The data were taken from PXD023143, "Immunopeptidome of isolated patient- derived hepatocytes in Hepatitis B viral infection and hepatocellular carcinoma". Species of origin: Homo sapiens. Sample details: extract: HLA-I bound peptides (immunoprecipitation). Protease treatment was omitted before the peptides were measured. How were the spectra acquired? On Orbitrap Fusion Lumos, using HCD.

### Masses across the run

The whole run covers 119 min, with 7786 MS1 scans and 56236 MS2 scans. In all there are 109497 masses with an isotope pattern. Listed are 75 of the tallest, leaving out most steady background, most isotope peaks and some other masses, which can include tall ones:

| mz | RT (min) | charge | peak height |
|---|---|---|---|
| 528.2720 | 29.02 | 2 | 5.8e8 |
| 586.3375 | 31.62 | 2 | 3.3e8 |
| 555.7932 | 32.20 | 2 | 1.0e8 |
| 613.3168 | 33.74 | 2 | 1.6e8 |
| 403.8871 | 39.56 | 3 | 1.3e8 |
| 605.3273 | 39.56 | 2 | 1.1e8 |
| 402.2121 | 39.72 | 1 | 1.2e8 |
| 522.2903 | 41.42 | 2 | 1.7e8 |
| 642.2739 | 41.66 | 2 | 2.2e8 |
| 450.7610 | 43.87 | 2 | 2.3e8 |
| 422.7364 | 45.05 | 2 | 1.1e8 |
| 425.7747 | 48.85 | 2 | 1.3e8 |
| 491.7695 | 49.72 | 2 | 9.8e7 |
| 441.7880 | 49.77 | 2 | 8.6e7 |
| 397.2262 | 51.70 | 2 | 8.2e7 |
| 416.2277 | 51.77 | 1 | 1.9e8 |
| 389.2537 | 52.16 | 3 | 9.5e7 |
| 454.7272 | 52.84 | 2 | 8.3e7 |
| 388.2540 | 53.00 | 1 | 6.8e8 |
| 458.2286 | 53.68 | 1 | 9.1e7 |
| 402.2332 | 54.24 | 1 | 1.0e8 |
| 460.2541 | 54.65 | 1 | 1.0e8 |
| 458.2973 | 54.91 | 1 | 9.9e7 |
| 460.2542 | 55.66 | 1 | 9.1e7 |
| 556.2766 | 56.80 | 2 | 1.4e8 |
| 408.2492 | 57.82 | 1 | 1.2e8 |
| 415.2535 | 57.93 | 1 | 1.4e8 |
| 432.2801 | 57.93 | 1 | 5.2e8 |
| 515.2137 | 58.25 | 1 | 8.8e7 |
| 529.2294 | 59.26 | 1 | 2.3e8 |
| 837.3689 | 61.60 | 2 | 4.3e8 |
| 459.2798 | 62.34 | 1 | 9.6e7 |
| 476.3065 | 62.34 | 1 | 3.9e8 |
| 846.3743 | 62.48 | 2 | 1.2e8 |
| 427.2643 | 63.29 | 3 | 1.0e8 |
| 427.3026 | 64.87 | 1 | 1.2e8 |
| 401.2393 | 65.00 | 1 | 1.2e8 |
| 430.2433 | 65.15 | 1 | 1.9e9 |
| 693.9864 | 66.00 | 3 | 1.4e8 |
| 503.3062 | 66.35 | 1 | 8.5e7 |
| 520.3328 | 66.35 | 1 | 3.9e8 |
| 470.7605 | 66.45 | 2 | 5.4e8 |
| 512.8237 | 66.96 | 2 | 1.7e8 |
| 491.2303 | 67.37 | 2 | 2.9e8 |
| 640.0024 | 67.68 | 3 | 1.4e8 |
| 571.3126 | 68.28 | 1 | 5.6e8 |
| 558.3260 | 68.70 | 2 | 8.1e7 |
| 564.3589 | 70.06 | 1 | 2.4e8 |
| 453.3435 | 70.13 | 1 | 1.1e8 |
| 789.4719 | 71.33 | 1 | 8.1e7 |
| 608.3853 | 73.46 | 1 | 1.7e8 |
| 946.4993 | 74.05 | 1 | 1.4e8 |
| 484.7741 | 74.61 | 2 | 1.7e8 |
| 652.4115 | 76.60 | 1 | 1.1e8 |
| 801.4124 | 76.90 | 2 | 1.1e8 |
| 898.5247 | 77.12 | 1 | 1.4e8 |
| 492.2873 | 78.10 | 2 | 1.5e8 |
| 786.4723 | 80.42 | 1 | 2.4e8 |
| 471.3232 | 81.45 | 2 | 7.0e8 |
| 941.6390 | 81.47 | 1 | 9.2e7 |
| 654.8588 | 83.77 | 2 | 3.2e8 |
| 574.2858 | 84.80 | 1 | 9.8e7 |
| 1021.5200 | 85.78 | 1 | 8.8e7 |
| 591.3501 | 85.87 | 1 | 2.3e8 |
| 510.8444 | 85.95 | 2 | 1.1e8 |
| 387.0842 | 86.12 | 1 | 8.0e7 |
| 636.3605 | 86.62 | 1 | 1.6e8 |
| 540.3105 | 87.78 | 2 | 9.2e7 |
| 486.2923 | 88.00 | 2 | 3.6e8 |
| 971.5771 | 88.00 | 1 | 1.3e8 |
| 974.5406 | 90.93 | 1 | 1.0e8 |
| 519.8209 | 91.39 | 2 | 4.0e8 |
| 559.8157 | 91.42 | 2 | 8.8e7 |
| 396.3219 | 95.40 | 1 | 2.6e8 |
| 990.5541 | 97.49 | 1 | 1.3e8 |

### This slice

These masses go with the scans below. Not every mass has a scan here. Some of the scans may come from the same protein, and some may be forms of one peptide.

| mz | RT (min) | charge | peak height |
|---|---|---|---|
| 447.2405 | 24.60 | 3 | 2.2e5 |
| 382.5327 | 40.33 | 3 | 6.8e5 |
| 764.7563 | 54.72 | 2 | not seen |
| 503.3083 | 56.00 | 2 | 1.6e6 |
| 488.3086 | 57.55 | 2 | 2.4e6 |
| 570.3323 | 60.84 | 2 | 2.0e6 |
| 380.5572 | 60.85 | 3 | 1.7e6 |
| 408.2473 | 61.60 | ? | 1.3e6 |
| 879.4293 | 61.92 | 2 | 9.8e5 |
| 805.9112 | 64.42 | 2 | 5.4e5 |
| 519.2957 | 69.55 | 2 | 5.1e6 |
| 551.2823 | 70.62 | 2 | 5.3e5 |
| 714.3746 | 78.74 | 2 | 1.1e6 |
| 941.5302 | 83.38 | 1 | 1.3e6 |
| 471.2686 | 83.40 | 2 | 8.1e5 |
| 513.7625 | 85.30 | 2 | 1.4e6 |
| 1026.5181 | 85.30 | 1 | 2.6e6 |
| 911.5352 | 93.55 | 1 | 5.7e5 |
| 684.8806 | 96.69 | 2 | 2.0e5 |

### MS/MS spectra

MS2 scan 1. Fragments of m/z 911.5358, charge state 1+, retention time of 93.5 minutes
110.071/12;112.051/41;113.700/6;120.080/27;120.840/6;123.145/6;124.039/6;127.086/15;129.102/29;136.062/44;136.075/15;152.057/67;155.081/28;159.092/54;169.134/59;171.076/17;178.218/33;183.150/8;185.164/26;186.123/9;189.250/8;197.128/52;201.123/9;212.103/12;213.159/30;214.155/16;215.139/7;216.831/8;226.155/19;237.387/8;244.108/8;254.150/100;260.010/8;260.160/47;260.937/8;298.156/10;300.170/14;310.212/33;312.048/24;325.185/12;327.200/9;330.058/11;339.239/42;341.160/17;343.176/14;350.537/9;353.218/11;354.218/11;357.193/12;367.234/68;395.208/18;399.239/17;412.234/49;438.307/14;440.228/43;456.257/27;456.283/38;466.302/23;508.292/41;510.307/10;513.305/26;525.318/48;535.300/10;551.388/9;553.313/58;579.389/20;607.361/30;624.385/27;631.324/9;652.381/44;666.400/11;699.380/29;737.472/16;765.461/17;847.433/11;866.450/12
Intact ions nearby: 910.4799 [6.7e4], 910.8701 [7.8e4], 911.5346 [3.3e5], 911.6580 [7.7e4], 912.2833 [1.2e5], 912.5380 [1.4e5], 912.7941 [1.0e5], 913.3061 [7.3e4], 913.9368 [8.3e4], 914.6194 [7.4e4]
Match: VLWGPVLGA
Probability correct: 99%
Marked peaks:
ion	m/z
internal GPV	254.150
internal GPVL	367.234
b5	553.313
W immonium	159.092
a5	525.318
y3	260.160
b6	652.381
internal WGPV	440.228
y5	456.283
internal PVL	310.212
b2	213.159
y7	699.380
a6	624.385
b4	456.257
y6	513.305
a2	185.164
b7	765.461
internal WGP	341.160
b3	399.239
a7	737.472
internal LWG	357.193
b5-H2O	535.300

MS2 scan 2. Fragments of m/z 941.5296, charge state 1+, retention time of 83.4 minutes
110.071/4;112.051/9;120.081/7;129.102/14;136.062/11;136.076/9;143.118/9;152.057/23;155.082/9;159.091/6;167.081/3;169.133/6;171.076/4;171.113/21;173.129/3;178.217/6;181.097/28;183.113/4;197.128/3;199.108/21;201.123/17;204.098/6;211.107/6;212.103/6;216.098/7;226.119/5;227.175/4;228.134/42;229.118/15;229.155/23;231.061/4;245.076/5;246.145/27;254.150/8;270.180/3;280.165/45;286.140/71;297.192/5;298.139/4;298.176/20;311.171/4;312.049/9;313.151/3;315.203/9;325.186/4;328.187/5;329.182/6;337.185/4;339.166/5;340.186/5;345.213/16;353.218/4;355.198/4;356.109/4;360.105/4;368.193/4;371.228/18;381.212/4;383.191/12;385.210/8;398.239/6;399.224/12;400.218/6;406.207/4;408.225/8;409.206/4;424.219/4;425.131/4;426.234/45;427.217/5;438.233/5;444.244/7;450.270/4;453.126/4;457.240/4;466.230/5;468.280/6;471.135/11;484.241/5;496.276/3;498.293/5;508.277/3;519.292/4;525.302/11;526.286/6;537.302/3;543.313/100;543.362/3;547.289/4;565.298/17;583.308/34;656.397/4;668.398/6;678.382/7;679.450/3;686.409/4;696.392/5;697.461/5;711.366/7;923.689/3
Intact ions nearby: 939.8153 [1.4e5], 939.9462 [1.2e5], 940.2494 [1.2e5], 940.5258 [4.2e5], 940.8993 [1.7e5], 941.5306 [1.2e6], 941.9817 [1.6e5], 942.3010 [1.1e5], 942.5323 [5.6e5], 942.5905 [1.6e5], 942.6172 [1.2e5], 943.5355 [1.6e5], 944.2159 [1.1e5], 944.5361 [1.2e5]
Match: GLDIPTVQV
Probability correct: 99%
Marked peaks:
ion	m/z
y5	543.313
b3	286.140
internal PTVQ	426.234
internal PTV-H2O	280.165
y2-H2O	228.134
y2	246.145
b2	171.113
internal PTV	298.176
a4	371.228
y3	345.213
b4	399.224
y5-H2O	525.302
a2	143.118
b7-H2O	678.382
internal TVQ	329.182
a7	668.398
y5-NH3	526.286
a5	468.280
internal DIPT	427.217
b7	696.392
y6	656.397
b4-H2O	381.212
internal TVQ-H2O	311.171
b5	496.276

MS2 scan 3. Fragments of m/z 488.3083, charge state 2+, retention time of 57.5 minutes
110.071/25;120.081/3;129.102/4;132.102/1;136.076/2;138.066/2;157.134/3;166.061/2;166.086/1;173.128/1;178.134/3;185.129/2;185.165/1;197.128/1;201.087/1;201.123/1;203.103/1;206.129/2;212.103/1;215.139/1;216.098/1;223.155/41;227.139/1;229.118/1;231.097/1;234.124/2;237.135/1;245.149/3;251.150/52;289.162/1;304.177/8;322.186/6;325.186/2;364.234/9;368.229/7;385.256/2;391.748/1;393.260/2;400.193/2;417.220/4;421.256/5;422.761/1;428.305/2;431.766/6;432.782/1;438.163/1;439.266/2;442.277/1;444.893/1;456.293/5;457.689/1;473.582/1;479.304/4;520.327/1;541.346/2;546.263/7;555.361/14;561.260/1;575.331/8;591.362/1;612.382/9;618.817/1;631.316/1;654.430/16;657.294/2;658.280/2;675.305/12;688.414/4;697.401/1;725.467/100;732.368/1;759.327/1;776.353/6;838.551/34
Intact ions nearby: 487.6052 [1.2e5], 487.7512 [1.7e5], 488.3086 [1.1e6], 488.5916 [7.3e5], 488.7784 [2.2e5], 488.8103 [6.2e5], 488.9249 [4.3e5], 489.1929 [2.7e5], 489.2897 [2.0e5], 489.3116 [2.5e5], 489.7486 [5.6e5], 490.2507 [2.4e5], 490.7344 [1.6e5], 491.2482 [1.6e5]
Match: HLAVVAPRL
Probability correct: 99%
Marked peaks:
ion	m/z
y7	725.467
b2	251.150
a2	223.155
y8	838.551
H immonium	110.071
y6	654.430
y5	555.361
b3-H2O	304.177
y3-NH3	368.229
b3	322.186
y4	456.293
b4	421.256
b7	688.414
parent-H2O++	479.304
internal LA-CO	157.134
y4-NH3	439.266
internal LA	185.129
y3	385.256
a4	393.260
y1	132.102
b8++	422.761
b5	520.327
b6	591.362

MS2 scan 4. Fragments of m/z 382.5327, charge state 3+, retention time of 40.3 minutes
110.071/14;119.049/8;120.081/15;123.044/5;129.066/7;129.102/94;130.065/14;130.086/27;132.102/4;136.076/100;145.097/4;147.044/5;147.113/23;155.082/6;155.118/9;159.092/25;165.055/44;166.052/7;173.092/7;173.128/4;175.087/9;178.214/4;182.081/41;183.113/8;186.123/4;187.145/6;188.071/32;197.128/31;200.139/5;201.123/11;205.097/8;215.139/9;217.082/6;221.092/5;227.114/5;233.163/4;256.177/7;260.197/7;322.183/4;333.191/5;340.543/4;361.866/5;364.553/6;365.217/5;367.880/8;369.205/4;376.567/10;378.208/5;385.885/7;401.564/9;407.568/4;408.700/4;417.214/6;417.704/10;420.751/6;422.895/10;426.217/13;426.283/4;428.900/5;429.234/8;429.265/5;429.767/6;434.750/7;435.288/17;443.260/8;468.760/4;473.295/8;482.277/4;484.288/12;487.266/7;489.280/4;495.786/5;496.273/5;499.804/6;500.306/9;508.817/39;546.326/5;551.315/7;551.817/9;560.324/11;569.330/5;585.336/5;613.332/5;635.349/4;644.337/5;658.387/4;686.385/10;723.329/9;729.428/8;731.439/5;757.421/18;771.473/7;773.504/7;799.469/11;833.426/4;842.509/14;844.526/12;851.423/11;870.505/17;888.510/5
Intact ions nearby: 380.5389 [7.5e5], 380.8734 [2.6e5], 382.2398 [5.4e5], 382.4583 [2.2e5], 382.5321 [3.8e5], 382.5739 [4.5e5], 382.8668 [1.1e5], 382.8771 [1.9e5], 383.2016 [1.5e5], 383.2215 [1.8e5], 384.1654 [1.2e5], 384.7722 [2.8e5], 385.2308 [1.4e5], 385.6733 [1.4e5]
Match: KSKYQTDLY
Probability correct: 90%
Marked peaks:
ion	m/z
Y immonium	136.076
y1	182.081
b7++	426.217
b7	851.423
b7-NH3++	417.704
b7-H2O++	417.214
b5	635.349
b4-H2O	489.280
b7-H2O	833.426

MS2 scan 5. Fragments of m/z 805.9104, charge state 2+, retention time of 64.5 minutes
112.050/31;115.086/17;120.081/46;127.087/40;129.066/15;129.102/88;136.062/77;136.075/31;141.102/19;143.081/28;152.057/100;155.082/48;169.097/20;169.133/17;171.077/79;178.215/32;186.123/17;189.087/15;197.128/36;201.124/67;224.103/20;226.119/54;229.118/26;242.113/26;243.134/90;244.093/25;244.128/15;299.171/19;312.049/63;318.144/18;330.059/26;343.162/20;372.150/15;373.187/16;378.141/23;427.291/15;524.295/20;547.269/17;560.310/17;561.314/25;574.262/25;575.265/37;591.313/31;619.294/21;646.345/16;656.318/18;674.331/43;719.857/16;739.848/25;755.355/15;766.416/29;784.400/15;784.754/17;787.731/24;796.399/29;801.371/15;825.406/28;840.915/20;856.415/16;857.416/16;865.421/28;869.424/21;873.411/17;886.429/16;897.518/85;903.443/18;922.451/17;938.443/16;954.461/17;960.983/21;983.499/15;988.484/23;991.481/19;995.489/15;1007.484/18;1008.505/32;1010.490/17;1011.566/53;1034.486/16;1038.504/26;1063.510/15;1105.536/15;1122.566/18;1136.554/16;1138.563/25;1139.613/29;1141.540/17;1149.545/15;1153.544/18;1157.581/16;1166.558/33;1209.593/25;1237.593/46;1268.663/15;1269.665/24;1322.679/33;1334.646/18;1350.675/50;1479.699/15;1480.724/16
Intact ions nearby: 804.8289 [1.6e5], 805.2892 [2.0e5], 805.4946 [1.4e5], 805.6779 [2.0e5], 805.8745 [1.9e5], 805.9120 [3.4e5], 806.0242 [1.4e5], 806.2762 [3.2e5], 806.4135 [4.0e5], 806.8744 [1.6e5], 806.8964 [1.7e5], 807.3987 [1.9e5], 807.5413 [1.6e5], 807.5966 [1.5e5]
Match: DLNEQNPRAQALEI
Probability correct: 99%
Marked peaks:
ion	m/z
y2-H2O	243.134
y8	897.518
a2	201.124
y9	1011.566
b12	1350.675
b11	1237.593
b10-NH3++	575.265
a12	1322.679
b10	1166.558
y10	1139.613
b2	229.118
b9	1038.504
a11	1209.593
y10-H2O++	561.314
a10	1138.563
b11++	619.294
b3	343.162
internal PRAQA	524.295
y11	1268.663
internal NEQ	372.150
b13	1479.699
b10-NH3	1149.545

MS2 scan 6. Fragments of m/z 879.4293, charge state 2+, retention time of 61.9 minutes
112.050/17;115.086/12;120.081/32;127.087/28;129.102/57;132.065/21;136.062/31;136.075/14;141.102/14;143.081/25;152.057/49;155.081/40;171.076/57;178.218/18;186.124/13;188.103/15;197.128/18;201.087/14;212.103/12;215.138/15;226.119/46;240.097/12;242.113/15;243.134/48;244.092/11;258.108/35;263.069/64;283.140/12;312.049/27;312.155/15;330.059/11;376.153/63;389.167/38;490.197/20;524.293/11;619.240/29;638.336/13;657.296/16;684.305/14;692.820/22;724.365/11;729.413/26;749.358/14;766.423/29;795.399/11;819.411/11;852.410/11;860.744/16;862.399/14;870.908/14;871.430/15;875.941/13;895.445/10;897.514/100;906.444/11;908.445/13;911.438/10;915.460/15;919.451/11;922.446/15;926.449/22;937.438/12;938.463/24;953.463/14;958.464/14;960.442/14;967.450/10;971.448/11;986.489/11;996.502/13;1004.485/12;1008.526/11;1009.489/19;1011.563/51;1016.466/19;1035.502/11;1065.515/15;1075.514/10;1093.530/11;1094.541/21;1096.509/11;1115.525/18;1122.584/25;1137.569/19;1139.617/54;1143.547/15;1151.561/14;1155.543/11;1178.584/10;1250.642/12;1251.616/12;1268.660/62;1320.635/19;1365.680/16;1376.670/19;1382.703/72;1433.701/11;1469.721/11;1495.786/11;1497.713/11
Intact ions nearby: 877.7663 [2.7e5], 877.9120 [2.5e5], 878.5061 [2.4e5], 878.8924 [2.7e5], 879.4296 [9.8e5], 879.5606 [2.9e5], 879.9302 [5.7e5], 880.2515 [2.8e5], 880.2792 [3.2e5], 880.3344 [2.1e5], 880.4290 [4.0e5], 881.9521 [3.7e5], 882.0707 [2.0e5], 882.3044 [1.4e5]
Against scan 5, this peptide measures about 147.04 Da heavier. Recurring here: scan 5's y8, y9, y10 and y11. Shifted by that mass, divided by the ion's charge: scan 5's b2 to 376.153 (b3 here), b3 to 490.197 (b4 here), b11++ to 692.820 (b12++ here), b12 to 1497.713 (b13 here).
Match: M[+15.9949]DLNEQNPRAQALEI
Probability correct: 99%
Marked peaks:
ion	m/z
y8	897.514
y12	1382.703
b2	263.069
b3	376.153
y11	1268.660
y10	1139.617
y9	1011.563
y2-H2O	243.134
b5	619.240
y10-NH3	1122.584
b12++	692.820
b4	490.197
b12-CH4SO	1320.635
y12-NH3	1365.680
b11++	657.296
b3-CH4SO	312.155
parent-NH3++	870.908
b13++	749.358
b12-NH3++	684.305
y11-H2O	1250.642
y13	1495.786
internal PRAQA	524.293
b13	1497.713
a13	1469.721

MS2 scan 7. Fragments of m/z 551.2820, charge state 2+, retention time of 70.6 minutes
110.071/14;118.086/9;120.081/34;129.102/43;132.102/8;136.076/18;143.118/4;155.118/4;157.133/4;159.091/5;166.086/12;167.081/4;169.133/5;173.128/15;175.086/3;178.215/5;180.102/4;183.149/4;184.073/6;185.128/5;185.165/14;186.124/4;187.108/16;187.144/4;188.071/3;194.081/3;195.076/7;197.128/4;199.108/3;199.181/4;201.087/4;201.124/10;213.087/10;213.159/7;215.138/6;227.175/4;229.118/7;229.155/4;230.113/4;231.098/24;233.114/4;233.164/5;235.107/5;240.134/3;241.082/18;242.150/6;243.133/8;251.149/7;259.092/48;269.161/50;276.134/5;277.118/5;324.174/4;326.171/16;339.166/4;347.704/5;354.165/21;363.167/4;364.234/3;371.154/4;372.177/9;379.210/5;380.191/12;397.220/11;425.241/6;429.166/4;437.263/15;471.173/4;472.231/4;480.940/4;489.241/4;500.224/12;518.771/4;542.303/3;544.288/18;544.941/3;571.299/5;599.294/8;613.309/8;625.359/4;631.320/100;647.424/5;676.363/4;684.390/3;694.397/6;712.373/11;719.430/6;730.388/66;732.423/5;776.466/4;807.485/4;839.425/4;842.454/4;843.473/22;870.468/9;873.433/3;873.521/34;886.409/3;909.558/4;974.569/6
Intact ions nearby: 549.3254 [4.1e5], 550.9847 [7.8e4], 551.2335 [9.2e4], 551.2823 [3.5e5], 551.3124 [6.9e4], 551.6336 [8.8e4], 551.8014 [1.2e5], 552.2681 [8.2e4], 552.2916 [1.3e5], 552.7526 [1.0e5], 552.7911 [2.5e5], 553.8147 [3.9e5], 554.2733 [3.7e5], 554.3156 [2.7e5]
Match: EEIVSFQHL
Probability correct: 99%
Marked peaks:
ion	m/z
y5	631.320
y6	730.388
y2	269.161
b2	259.092
F immonium	120.081
a2	231.098
y7	843.473
b3-H2O	354.165
b2-H2O	241.082
y4	544.288
internal VS	187.108
H immonium	110.071
internal IV-CO	185.165
internal SFQH	500.224
y3-NH3	380.191
y6-H2O	712.373
y3	397.220
b3	372.177
y1	132.102
y5-H2O	613.309
internal EI	243.133
internal IV	213.159
y2-H2O	251.149
internal EI-CO	215.138
internal SF	235.107
internal FQ	276.134
y3-H2O	379.210
internal SFQ	363.167

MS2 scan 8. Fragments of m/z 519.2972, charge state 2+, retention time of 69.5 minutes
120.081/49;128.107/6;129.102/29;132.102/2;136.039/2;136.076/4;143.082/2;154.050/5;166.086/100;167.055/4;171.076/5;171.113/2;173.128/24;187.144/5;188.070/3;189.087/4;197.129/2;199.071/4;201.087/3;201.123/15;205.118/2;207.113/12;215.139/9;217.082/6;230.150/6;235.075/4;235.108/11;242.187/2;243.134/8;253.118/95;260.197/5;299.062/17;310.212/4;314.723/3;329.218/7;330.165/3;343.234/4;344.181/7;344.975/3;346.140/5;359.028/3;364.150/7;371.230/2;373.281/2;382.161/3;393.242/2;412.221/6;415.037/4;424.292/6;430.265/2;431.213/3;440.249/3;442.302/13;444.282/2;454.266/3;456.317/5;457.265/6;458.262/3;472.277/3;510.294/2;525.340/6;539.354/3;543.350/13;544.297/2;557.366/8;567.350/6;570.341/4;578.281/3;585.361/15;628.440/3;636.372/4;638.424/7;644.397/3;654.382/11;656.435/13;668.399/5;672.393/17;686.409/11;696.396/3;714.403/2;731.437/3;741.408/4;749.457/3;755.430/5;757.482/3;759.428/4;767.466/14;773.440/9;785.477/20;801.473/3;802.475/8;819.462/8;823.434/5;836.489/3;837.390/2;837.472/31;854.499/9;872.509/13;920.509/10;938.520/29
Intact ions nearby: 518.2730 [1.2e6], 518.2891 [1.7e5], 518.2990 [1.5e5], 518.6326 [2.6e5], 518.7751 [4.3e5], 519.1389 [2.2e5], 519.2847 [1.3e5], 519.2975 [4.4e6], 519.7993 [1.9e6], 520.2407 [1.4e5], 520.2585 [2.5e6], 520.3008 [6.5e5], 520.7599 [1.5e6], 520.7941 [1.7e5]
Match: VTKITLESF
Probability correct: 99%
Marked peaks:
ion	m/z
y1	166.086
y2	253.118
F immonium	120.081
y7	837.472
y8	938.520
a2	173.128
b7	785.477
b2	201.123
b7-H2O	767.466
b5	543.350
b4	442.302
b6	656.435
b8	872.509
y2-H2O	235.108
y8-H2O	920.509
b8-H2O	854.499
internal IT	215.139
internal LE	243.134
y7-H2O	819.462
b6-H2O	638.424
internal TLE	344.181
b3	329.218
y3-H2O	364.150
b4-H2O	424.292
internal ES	217.082
b5-H2O	525.340
internal TK	230.150
internal ITLE	457.265
internal IT-CO	187.144
internal KITL	456.317
internal ES-CO	189.087
internal TKI	343.234
internal ES-H2O	199.071
y3	382.161
a6	628.440
internal TLES	431.213
a7	757.482
y5-H2O	578.281
internal LES	330.165
internal KI	242.187
parent-H2O++	510.294
b7++	393.242
internal IT-H2O	197.129
internal TKIT	444.282

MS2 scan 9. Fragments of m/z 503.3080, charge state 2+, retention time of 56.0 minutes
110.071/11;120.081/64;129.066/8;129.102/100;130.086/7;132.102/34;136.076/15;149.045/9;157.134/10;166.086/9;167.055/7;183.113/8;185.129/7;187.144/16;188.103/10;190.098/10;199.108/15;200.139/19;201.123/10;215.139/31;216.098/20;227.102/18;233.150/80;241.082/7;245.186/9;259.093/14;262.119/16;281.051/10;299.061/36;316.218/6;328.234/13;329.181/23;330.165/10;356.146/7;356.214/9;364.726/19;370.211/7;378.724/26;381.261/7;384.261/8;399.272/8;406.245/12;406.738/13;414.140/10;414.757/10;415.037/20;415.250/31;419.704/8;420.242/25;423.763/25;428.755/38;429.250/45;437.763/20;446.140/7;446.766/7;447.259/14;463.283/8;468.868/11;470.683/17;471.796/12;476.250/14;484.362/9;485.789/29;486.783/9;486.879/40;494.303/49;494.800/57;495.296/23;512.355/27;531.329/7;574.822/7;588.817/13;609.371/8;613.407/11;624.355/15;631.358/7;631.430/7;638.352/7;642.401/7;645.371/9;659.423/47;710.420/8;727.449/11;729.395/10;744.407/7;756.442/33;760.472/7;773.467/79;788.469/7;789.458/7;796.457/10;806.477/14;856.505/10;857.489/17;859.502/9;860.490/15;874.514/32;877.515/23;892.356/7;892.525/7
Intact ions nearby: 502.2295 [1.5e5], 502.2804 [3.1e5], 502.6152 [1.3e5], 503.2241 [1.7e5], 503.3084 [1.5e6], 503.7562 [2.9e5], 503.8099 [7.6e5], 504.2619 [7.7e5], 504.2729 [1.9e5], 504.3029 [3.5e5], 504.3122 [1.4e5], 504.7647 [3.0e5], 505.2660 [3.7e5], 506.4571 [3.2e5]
Match: KAKALFNTL
Probability correct: 99%
Marked peaks:
ion	m/z
y2	233.150
b7	773.467
F immonium	120.081
parent-NH3++	494.800
parent-H2O++	494.303
b6	659.423
b8-NH3++	429.250
b8-H2O++	428.755
y1	132.102
b7-NH3	756.442
b8	874.514
y2-H2O	215.139
b5	512.355
b7-NH3++	378.724
y3-H2O	329.181
y8	877.515
b8++	437.763
internal NT	216.098
b2	200.139
b8-NH3	857.489
internal FN	262.119
y8-NH3	860.490
y7	806.477
y4-H2O	476.250
b3	328.234
b8-H2O	856.505
y3-NH3	330.165
internal NT-CO	188.103
internal AL-CO	157.134
a5	484.362
y8-H2O	859.502
b4	399.272
b2-NH3	183.113
internal AKAL	384.261
b4-H2O	381.261
internal AL	185.129
y7-H2O	788.469
b6-NH3	642.401
a6	631.430

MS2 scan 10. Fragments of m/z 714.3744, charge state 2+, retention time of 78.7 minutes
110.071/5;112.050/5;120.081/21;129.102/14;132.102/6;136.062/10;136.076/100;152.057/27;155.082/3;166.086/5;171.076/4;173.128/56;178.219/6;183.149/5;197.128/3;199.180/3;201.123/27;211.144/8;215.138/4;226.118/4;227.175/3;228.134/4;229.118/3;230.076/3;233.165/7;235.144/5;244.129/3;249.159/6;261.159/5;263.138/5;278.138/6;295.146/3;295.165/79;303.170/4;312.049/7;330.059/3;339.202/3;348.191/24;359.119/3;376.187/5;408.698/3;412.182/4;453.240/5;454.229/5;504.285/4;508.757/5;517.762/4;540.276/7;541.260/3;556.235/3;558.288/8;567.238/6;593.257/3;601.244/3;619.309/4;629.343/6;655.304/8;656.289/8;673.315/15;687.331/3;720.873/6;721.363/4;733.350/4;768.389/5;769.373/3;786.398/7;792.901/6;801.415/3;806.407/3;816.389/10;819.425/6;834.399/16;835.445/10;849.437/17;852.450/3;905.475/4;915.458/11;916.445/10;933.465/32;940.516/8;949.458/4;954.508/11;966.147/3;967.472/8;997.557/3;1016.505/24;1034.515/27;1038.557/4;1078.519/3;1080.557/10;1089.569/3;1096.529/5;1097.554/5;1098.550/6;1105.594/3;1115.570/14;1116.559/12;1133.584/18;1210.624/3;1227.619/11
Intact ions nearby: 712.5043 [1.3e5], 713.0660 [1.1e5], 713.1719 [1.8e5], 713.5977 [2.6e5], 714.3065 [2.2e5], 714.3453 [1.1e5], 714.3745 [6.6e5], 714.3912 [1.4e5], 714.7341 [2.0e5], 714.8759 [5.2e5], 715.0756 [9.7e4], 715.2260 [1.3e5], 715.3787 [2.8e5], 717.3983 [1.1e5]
Match: SIFIDKDNTVYL
Probability correct: 99%
Marked peaks:
ion	m/z
Y immonium	136.076
y2	295.165
a2	173.128
b8	933.465
b9	1034.515
b2	201.123
b3	348.191
b9-H2O	1016.505
F immonium	120.081
b10	1133.584
b10-H2O	1115.570
b10-NH3	1116.559
y10	1227.619
b8-H2O	915.458
y9	1080.557
b8-NH3	916.445
y8	967.472
b5-H2O	558.288
internal IF-CO	233.165
y1	132.102
b7	819.425
internal VY	263.138
internal FID	376.187
internal IF	261.159
b9-H2O++	508.757
internal VY-CO	235.144
b9++	517.762
y8-H2O	949.458
a8	905.475
internal FIDK	504.285
b7-H2O	801.415
a10	1105.594
y7	852.450
internal DN	230.076
internal DK	244.129
internal ID	229.118

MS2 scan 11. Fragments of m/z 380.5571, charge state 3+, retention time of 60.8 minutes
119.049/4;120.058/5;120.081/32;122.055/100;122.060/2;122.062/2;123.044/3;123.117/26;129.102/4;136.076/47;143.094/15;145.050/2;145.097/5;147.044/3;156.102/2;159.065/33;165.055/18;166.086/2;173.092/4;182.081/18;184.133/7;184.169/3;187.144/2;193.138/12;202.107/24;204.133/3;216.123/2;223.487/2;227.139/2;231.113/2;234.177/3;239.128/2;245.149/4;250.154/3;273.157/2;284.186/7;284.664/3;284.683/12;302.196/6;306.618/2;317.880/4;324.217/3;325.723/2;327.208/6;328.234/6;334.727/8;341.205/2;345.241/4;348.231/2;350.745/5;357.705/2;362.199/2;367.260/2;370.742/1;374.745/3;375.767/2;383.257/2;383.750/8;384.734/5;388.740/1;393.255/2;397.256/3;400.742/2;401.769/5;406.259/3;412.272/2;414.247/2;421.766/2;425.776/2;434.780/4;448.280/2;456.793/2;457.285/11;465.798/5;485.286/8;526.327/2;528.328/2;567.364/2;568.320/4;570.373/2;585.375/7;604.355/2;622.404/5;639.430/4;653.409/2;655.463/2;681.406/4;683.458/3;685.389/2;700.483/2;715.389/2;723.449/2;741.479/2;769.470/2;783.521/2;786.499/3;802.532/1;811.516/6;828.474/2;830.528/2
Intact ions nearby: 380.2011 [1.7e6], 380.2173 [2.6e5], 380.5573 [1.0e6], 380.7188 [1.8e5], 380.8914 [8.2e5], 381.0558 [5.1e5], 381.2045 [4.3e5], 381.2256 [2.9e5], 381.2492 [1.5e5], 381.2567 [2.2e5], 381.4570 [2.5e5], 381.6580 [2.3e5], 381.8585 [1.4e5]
Match: ATKRLLQFY
Probability correct: 98%
Marked peaks:
ion	m/z
Y immonium	136.076
F immonium	120.081
y1	182.081
b4	457.285
b7	811.516
a2	145.097
b2	173.092
b7-H2O++	397.256
b6	683.458
b7++	406.259
b5	570.373
a7	783.521
a6	655.463

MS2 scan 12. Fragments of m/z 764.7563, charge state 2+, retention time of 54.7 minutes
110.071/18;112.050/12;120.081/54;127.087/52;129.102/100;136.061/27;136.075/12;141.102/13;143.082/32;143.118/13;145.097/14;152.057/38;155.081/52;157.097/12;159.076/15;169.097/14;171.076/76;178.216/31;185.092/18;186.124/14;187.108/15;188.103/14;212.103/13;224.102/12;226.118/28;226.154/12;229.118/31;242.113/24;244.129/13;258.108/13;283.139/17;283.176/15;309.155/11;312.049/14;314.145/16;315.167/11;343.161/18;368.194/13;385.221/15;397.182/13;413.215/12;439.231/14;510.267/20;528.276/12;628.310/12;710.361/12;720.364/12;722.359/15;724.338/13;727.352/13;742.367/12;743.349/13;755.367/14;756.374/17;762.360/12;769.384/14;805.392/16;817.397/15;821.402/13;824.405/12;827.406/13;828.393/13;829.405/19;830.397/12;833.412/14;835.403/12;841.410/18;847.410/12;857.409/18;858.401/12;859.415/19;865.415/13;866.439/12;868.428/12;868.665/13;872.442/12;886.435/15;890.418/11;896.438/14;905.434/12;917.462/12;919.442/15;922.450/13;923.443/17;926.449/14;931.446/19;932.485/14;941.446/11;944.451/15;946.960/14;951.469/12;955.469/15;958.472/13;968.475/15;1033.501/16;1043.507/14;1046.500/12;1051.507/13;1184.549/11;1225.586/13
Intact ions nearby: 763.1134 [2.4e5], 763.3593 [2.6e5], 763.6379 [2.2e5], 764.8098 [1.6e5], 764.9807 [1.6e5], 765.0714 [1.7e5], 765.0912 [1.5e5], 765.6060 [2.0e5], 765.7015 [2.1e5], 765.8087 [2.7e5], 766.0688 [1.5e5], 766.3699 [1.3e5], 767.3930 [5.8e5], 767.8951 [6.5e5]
Match: unidentified

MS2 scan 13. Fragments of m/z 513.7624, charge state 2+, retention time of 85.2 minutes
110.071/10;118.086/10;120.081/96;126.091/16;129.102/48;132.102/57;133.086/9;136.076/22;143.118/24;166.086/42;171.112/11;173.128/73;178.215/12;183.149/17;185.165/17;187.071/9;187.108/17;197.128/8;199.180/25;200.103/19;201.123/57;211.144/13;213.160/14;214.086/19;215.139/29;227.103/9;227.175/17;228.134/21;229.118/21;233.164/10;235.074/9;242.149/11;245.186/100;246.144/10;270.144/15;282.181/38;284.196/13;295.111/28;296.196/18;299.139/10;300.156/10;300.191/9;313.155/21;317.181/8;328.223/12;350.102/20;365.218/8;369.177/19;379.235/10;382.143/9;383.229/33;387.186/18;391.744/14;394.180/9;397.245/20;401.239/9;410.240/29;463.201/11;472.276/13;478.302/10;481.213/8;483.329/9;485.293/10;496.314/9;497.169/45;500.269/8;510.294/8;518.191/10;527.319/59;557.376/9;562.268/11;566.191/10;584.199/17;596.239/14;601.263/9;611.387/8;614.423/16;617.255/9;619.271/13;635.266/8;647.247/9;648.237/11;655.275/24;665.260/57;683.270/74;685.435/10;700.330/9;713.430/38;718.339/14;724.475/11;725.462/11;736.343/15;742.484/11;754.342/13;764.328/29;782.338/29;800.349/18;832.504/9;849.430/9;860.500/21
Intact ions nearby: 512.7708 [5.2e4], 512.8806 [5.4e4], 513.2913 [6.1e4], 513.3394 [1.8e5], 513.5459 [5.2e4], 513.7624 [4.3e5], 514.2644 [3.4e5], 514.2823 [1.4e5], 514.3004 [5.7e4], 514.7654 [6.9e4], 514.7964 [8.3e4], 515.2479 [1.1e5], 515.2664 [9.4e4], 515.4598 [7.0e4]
Match: FM[+15.9949]SDSVVLL
Probability correct: 99%
Marked peaks:
ion	m/z
y2	245.186
F immonium	120.081
b6	683.270
b6-H2O	665.260
y1	132.102
b4	497.169
b7	782.338
b7-H2O	764.328
b2	295.111
a6	655.275
internal M[+15.9949]SD	350.102
y2-H2O	227.175
b5	584.199
b7-CH4SO	718.339
b6-CH4SO	619.271
a7	754.342
b5-H2O	566.191
b3	382.143
Likely interfering peptide: SLEGIPLAQV (2+), giving y1 118.086, b2 201.123, y2 246.144, y3 317.181, b4 387.186, b5 500.269, y5 527.319

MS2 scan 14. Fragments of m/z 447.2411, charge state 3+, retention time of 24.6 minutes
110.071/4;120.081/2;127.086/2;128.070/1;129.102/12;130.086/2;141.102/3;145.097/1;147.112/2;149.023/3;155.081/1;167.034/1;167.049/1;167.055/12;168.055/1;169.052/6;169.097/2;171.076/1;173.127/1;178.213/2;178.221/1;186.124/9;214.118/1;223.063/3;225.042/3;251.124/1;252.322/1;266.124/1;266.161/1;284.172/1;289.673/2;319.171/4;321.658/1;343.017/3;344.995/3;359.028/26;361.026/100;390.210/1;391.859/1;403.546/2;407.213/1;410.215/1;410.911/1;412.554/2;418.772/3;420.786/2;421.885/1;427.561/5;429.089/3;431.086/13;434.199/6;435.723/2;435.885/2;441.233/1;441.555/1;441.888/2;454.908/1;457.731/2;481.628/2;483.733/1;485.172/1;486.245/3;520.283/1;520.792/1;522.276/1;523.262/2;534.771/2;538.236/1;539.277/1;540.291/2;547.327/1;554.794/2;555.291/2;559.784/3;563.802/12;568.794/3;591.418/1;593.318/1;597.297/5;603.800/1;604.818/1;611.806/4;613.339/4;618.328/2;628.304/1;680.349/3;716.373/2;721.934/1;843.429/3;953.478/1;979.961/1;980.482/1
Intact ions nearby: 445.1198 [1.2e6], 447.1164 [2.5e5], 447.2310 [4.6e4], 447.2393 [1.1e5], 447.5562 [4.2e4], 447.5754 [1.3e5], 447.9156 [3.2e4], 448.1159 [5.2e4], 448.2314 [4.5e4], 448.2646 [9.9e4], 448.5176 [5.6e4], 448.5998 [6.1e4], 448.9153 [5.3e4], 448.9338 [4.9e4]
Match: NVSRETLQQHK
Probability correct: 90%
Marked peaks:
ion	m/z
y1-H2O	129.102
y9++	563.802
a2	186.124
b10++	597.297
y10++	613.339
H immonium	110.071
y4	540.291
y9-NH3++	555.291
y4-NH3	523.262
y1-NH3	130.086
y9-H2O++	554.794
y1	147.112
y2	284.172
y4-H2O	522.276
b2	214.118
y2-H2O	266.161
y8++	520.283
y10-NH3++	604.818
parent-H2O+++	441.233

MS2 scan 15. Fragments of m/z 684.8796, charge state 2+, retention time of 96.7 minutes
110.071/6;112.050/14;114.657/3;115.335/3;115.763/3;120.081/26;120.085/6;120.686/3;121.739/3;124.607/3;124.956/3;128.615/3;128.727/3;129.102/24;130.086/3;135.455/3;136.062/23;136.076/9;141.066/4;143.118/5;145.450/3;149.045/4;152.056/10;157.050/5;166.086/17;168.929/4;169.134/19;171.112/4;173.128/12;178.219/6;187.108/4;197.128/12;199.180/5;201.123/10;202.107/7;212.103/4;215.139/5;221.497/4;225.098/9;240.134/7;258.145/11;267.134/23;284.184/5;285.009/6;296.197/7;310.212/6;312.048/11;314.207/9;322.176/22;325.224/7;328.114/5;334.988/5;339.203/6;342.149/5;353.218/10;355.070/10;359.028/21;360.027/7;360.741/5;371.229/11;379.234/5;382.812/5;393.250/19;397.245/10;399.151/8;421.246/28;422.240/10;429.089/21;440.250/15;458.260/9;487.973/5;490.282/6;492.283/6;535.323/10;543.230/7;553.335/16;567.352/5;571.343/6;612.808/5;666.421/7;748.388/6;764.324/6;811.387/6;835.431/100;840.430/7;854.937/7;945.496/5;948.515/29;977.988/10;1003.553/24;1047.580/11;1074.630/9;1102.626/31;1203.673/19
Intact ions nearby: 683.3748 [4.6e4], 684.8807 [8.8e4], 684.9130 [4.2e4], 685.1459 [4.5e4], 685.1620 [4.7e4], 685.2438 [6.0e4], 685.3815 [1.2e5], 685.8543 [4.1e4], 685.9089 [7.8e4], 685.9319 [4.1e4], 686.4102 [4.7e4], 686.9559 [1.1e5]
Match: [-17.0265]-QLPVLPRSEVTF
Probability correct: 99%
Marked peaks:
ion	m/z
y7	835.431
b10	1102.626
y8	948.515
b4	421.246
F immonium	120.081
b9	1003.553
y2	267.134
b3	322.176
b11	1203.673
a4	393.250
y1	166.086
a2	197.128
y9	1047.580
a10	1074.630
internal LPV	310.212

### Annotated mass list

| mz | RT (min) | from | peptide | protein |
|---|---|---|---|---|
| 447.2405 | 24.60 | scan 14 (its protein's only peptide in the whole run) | NVSRETLQQHK | HSP90B1 (rests on one peptide) |
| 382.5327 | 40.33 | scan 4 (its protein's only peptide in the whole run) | KSKYQTDLY | PPIL4 (rests on one peptide) |
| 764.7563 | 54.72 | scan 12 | no label | - |
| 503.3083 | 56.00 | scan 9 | KAKALFNTL | ARMCX1 |
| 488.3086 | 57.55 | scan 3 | HLAVVAPRL | MYO1C |
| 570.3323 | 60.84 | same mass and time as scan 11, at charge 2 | ATKRLLQFY | MYO1C |
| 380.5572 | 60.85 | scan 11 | ATKRLLQFY | MYO1C |
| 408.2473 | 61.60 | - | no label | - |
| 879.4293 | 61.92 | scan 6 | M[+15.9949]DLNEQNPRAQALEI | PON3 |
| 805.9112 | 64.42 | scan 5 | DLNEQNPRAQALEI | PON3 |
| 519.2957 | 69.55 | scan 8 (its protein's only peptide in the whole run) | VTKITLESF | ZC3H15 (rests on one peptide) |
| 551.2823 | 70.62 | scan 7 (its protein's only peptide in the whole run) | EEIVSFQHL | LRRC8C (rests on one peptide) |
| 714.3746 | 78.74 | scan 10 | SIFIDKDNTVYL | PON3 |
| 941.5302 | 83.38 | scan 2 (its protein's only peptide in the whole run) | GLDIPTVQV | DDX49 (rests on one peptide) |
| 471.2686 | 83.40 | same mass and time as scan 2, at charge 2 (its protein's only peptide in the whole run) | GLDIPTVQV | DDX49 (rests on one peptide) |
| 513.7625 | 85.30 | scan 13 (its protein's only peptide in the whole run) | FM[+15.9949]SDSVVLL | ITGA9 (rests on one peptide) |
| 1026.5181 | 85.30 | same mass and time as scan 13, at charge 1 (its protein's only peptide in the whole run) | FM[+15.9949]SDSVVLL | ITGA9 (rests on one peptide) |
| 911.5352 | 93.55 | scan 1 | VLWGPVLGA | CYP8B1 |
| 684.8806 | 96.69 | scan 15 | [-17.0265]-QLPVLPRSEVTF | FAHD2A |

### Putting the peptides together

- Scans 3 and 11: 2 peptides of Unconventional myosin-Ic (MYO1C, O00159). These scans cover residues 149-157 and 1052-1060 of its 1063 residues.
- Scans 5, 6 and 10: 3 peptides of Serum paraoxonase/lactonase 3 (PON3, Q15166). These scans cover residues 88-102 and 117-128 of its 354 residues.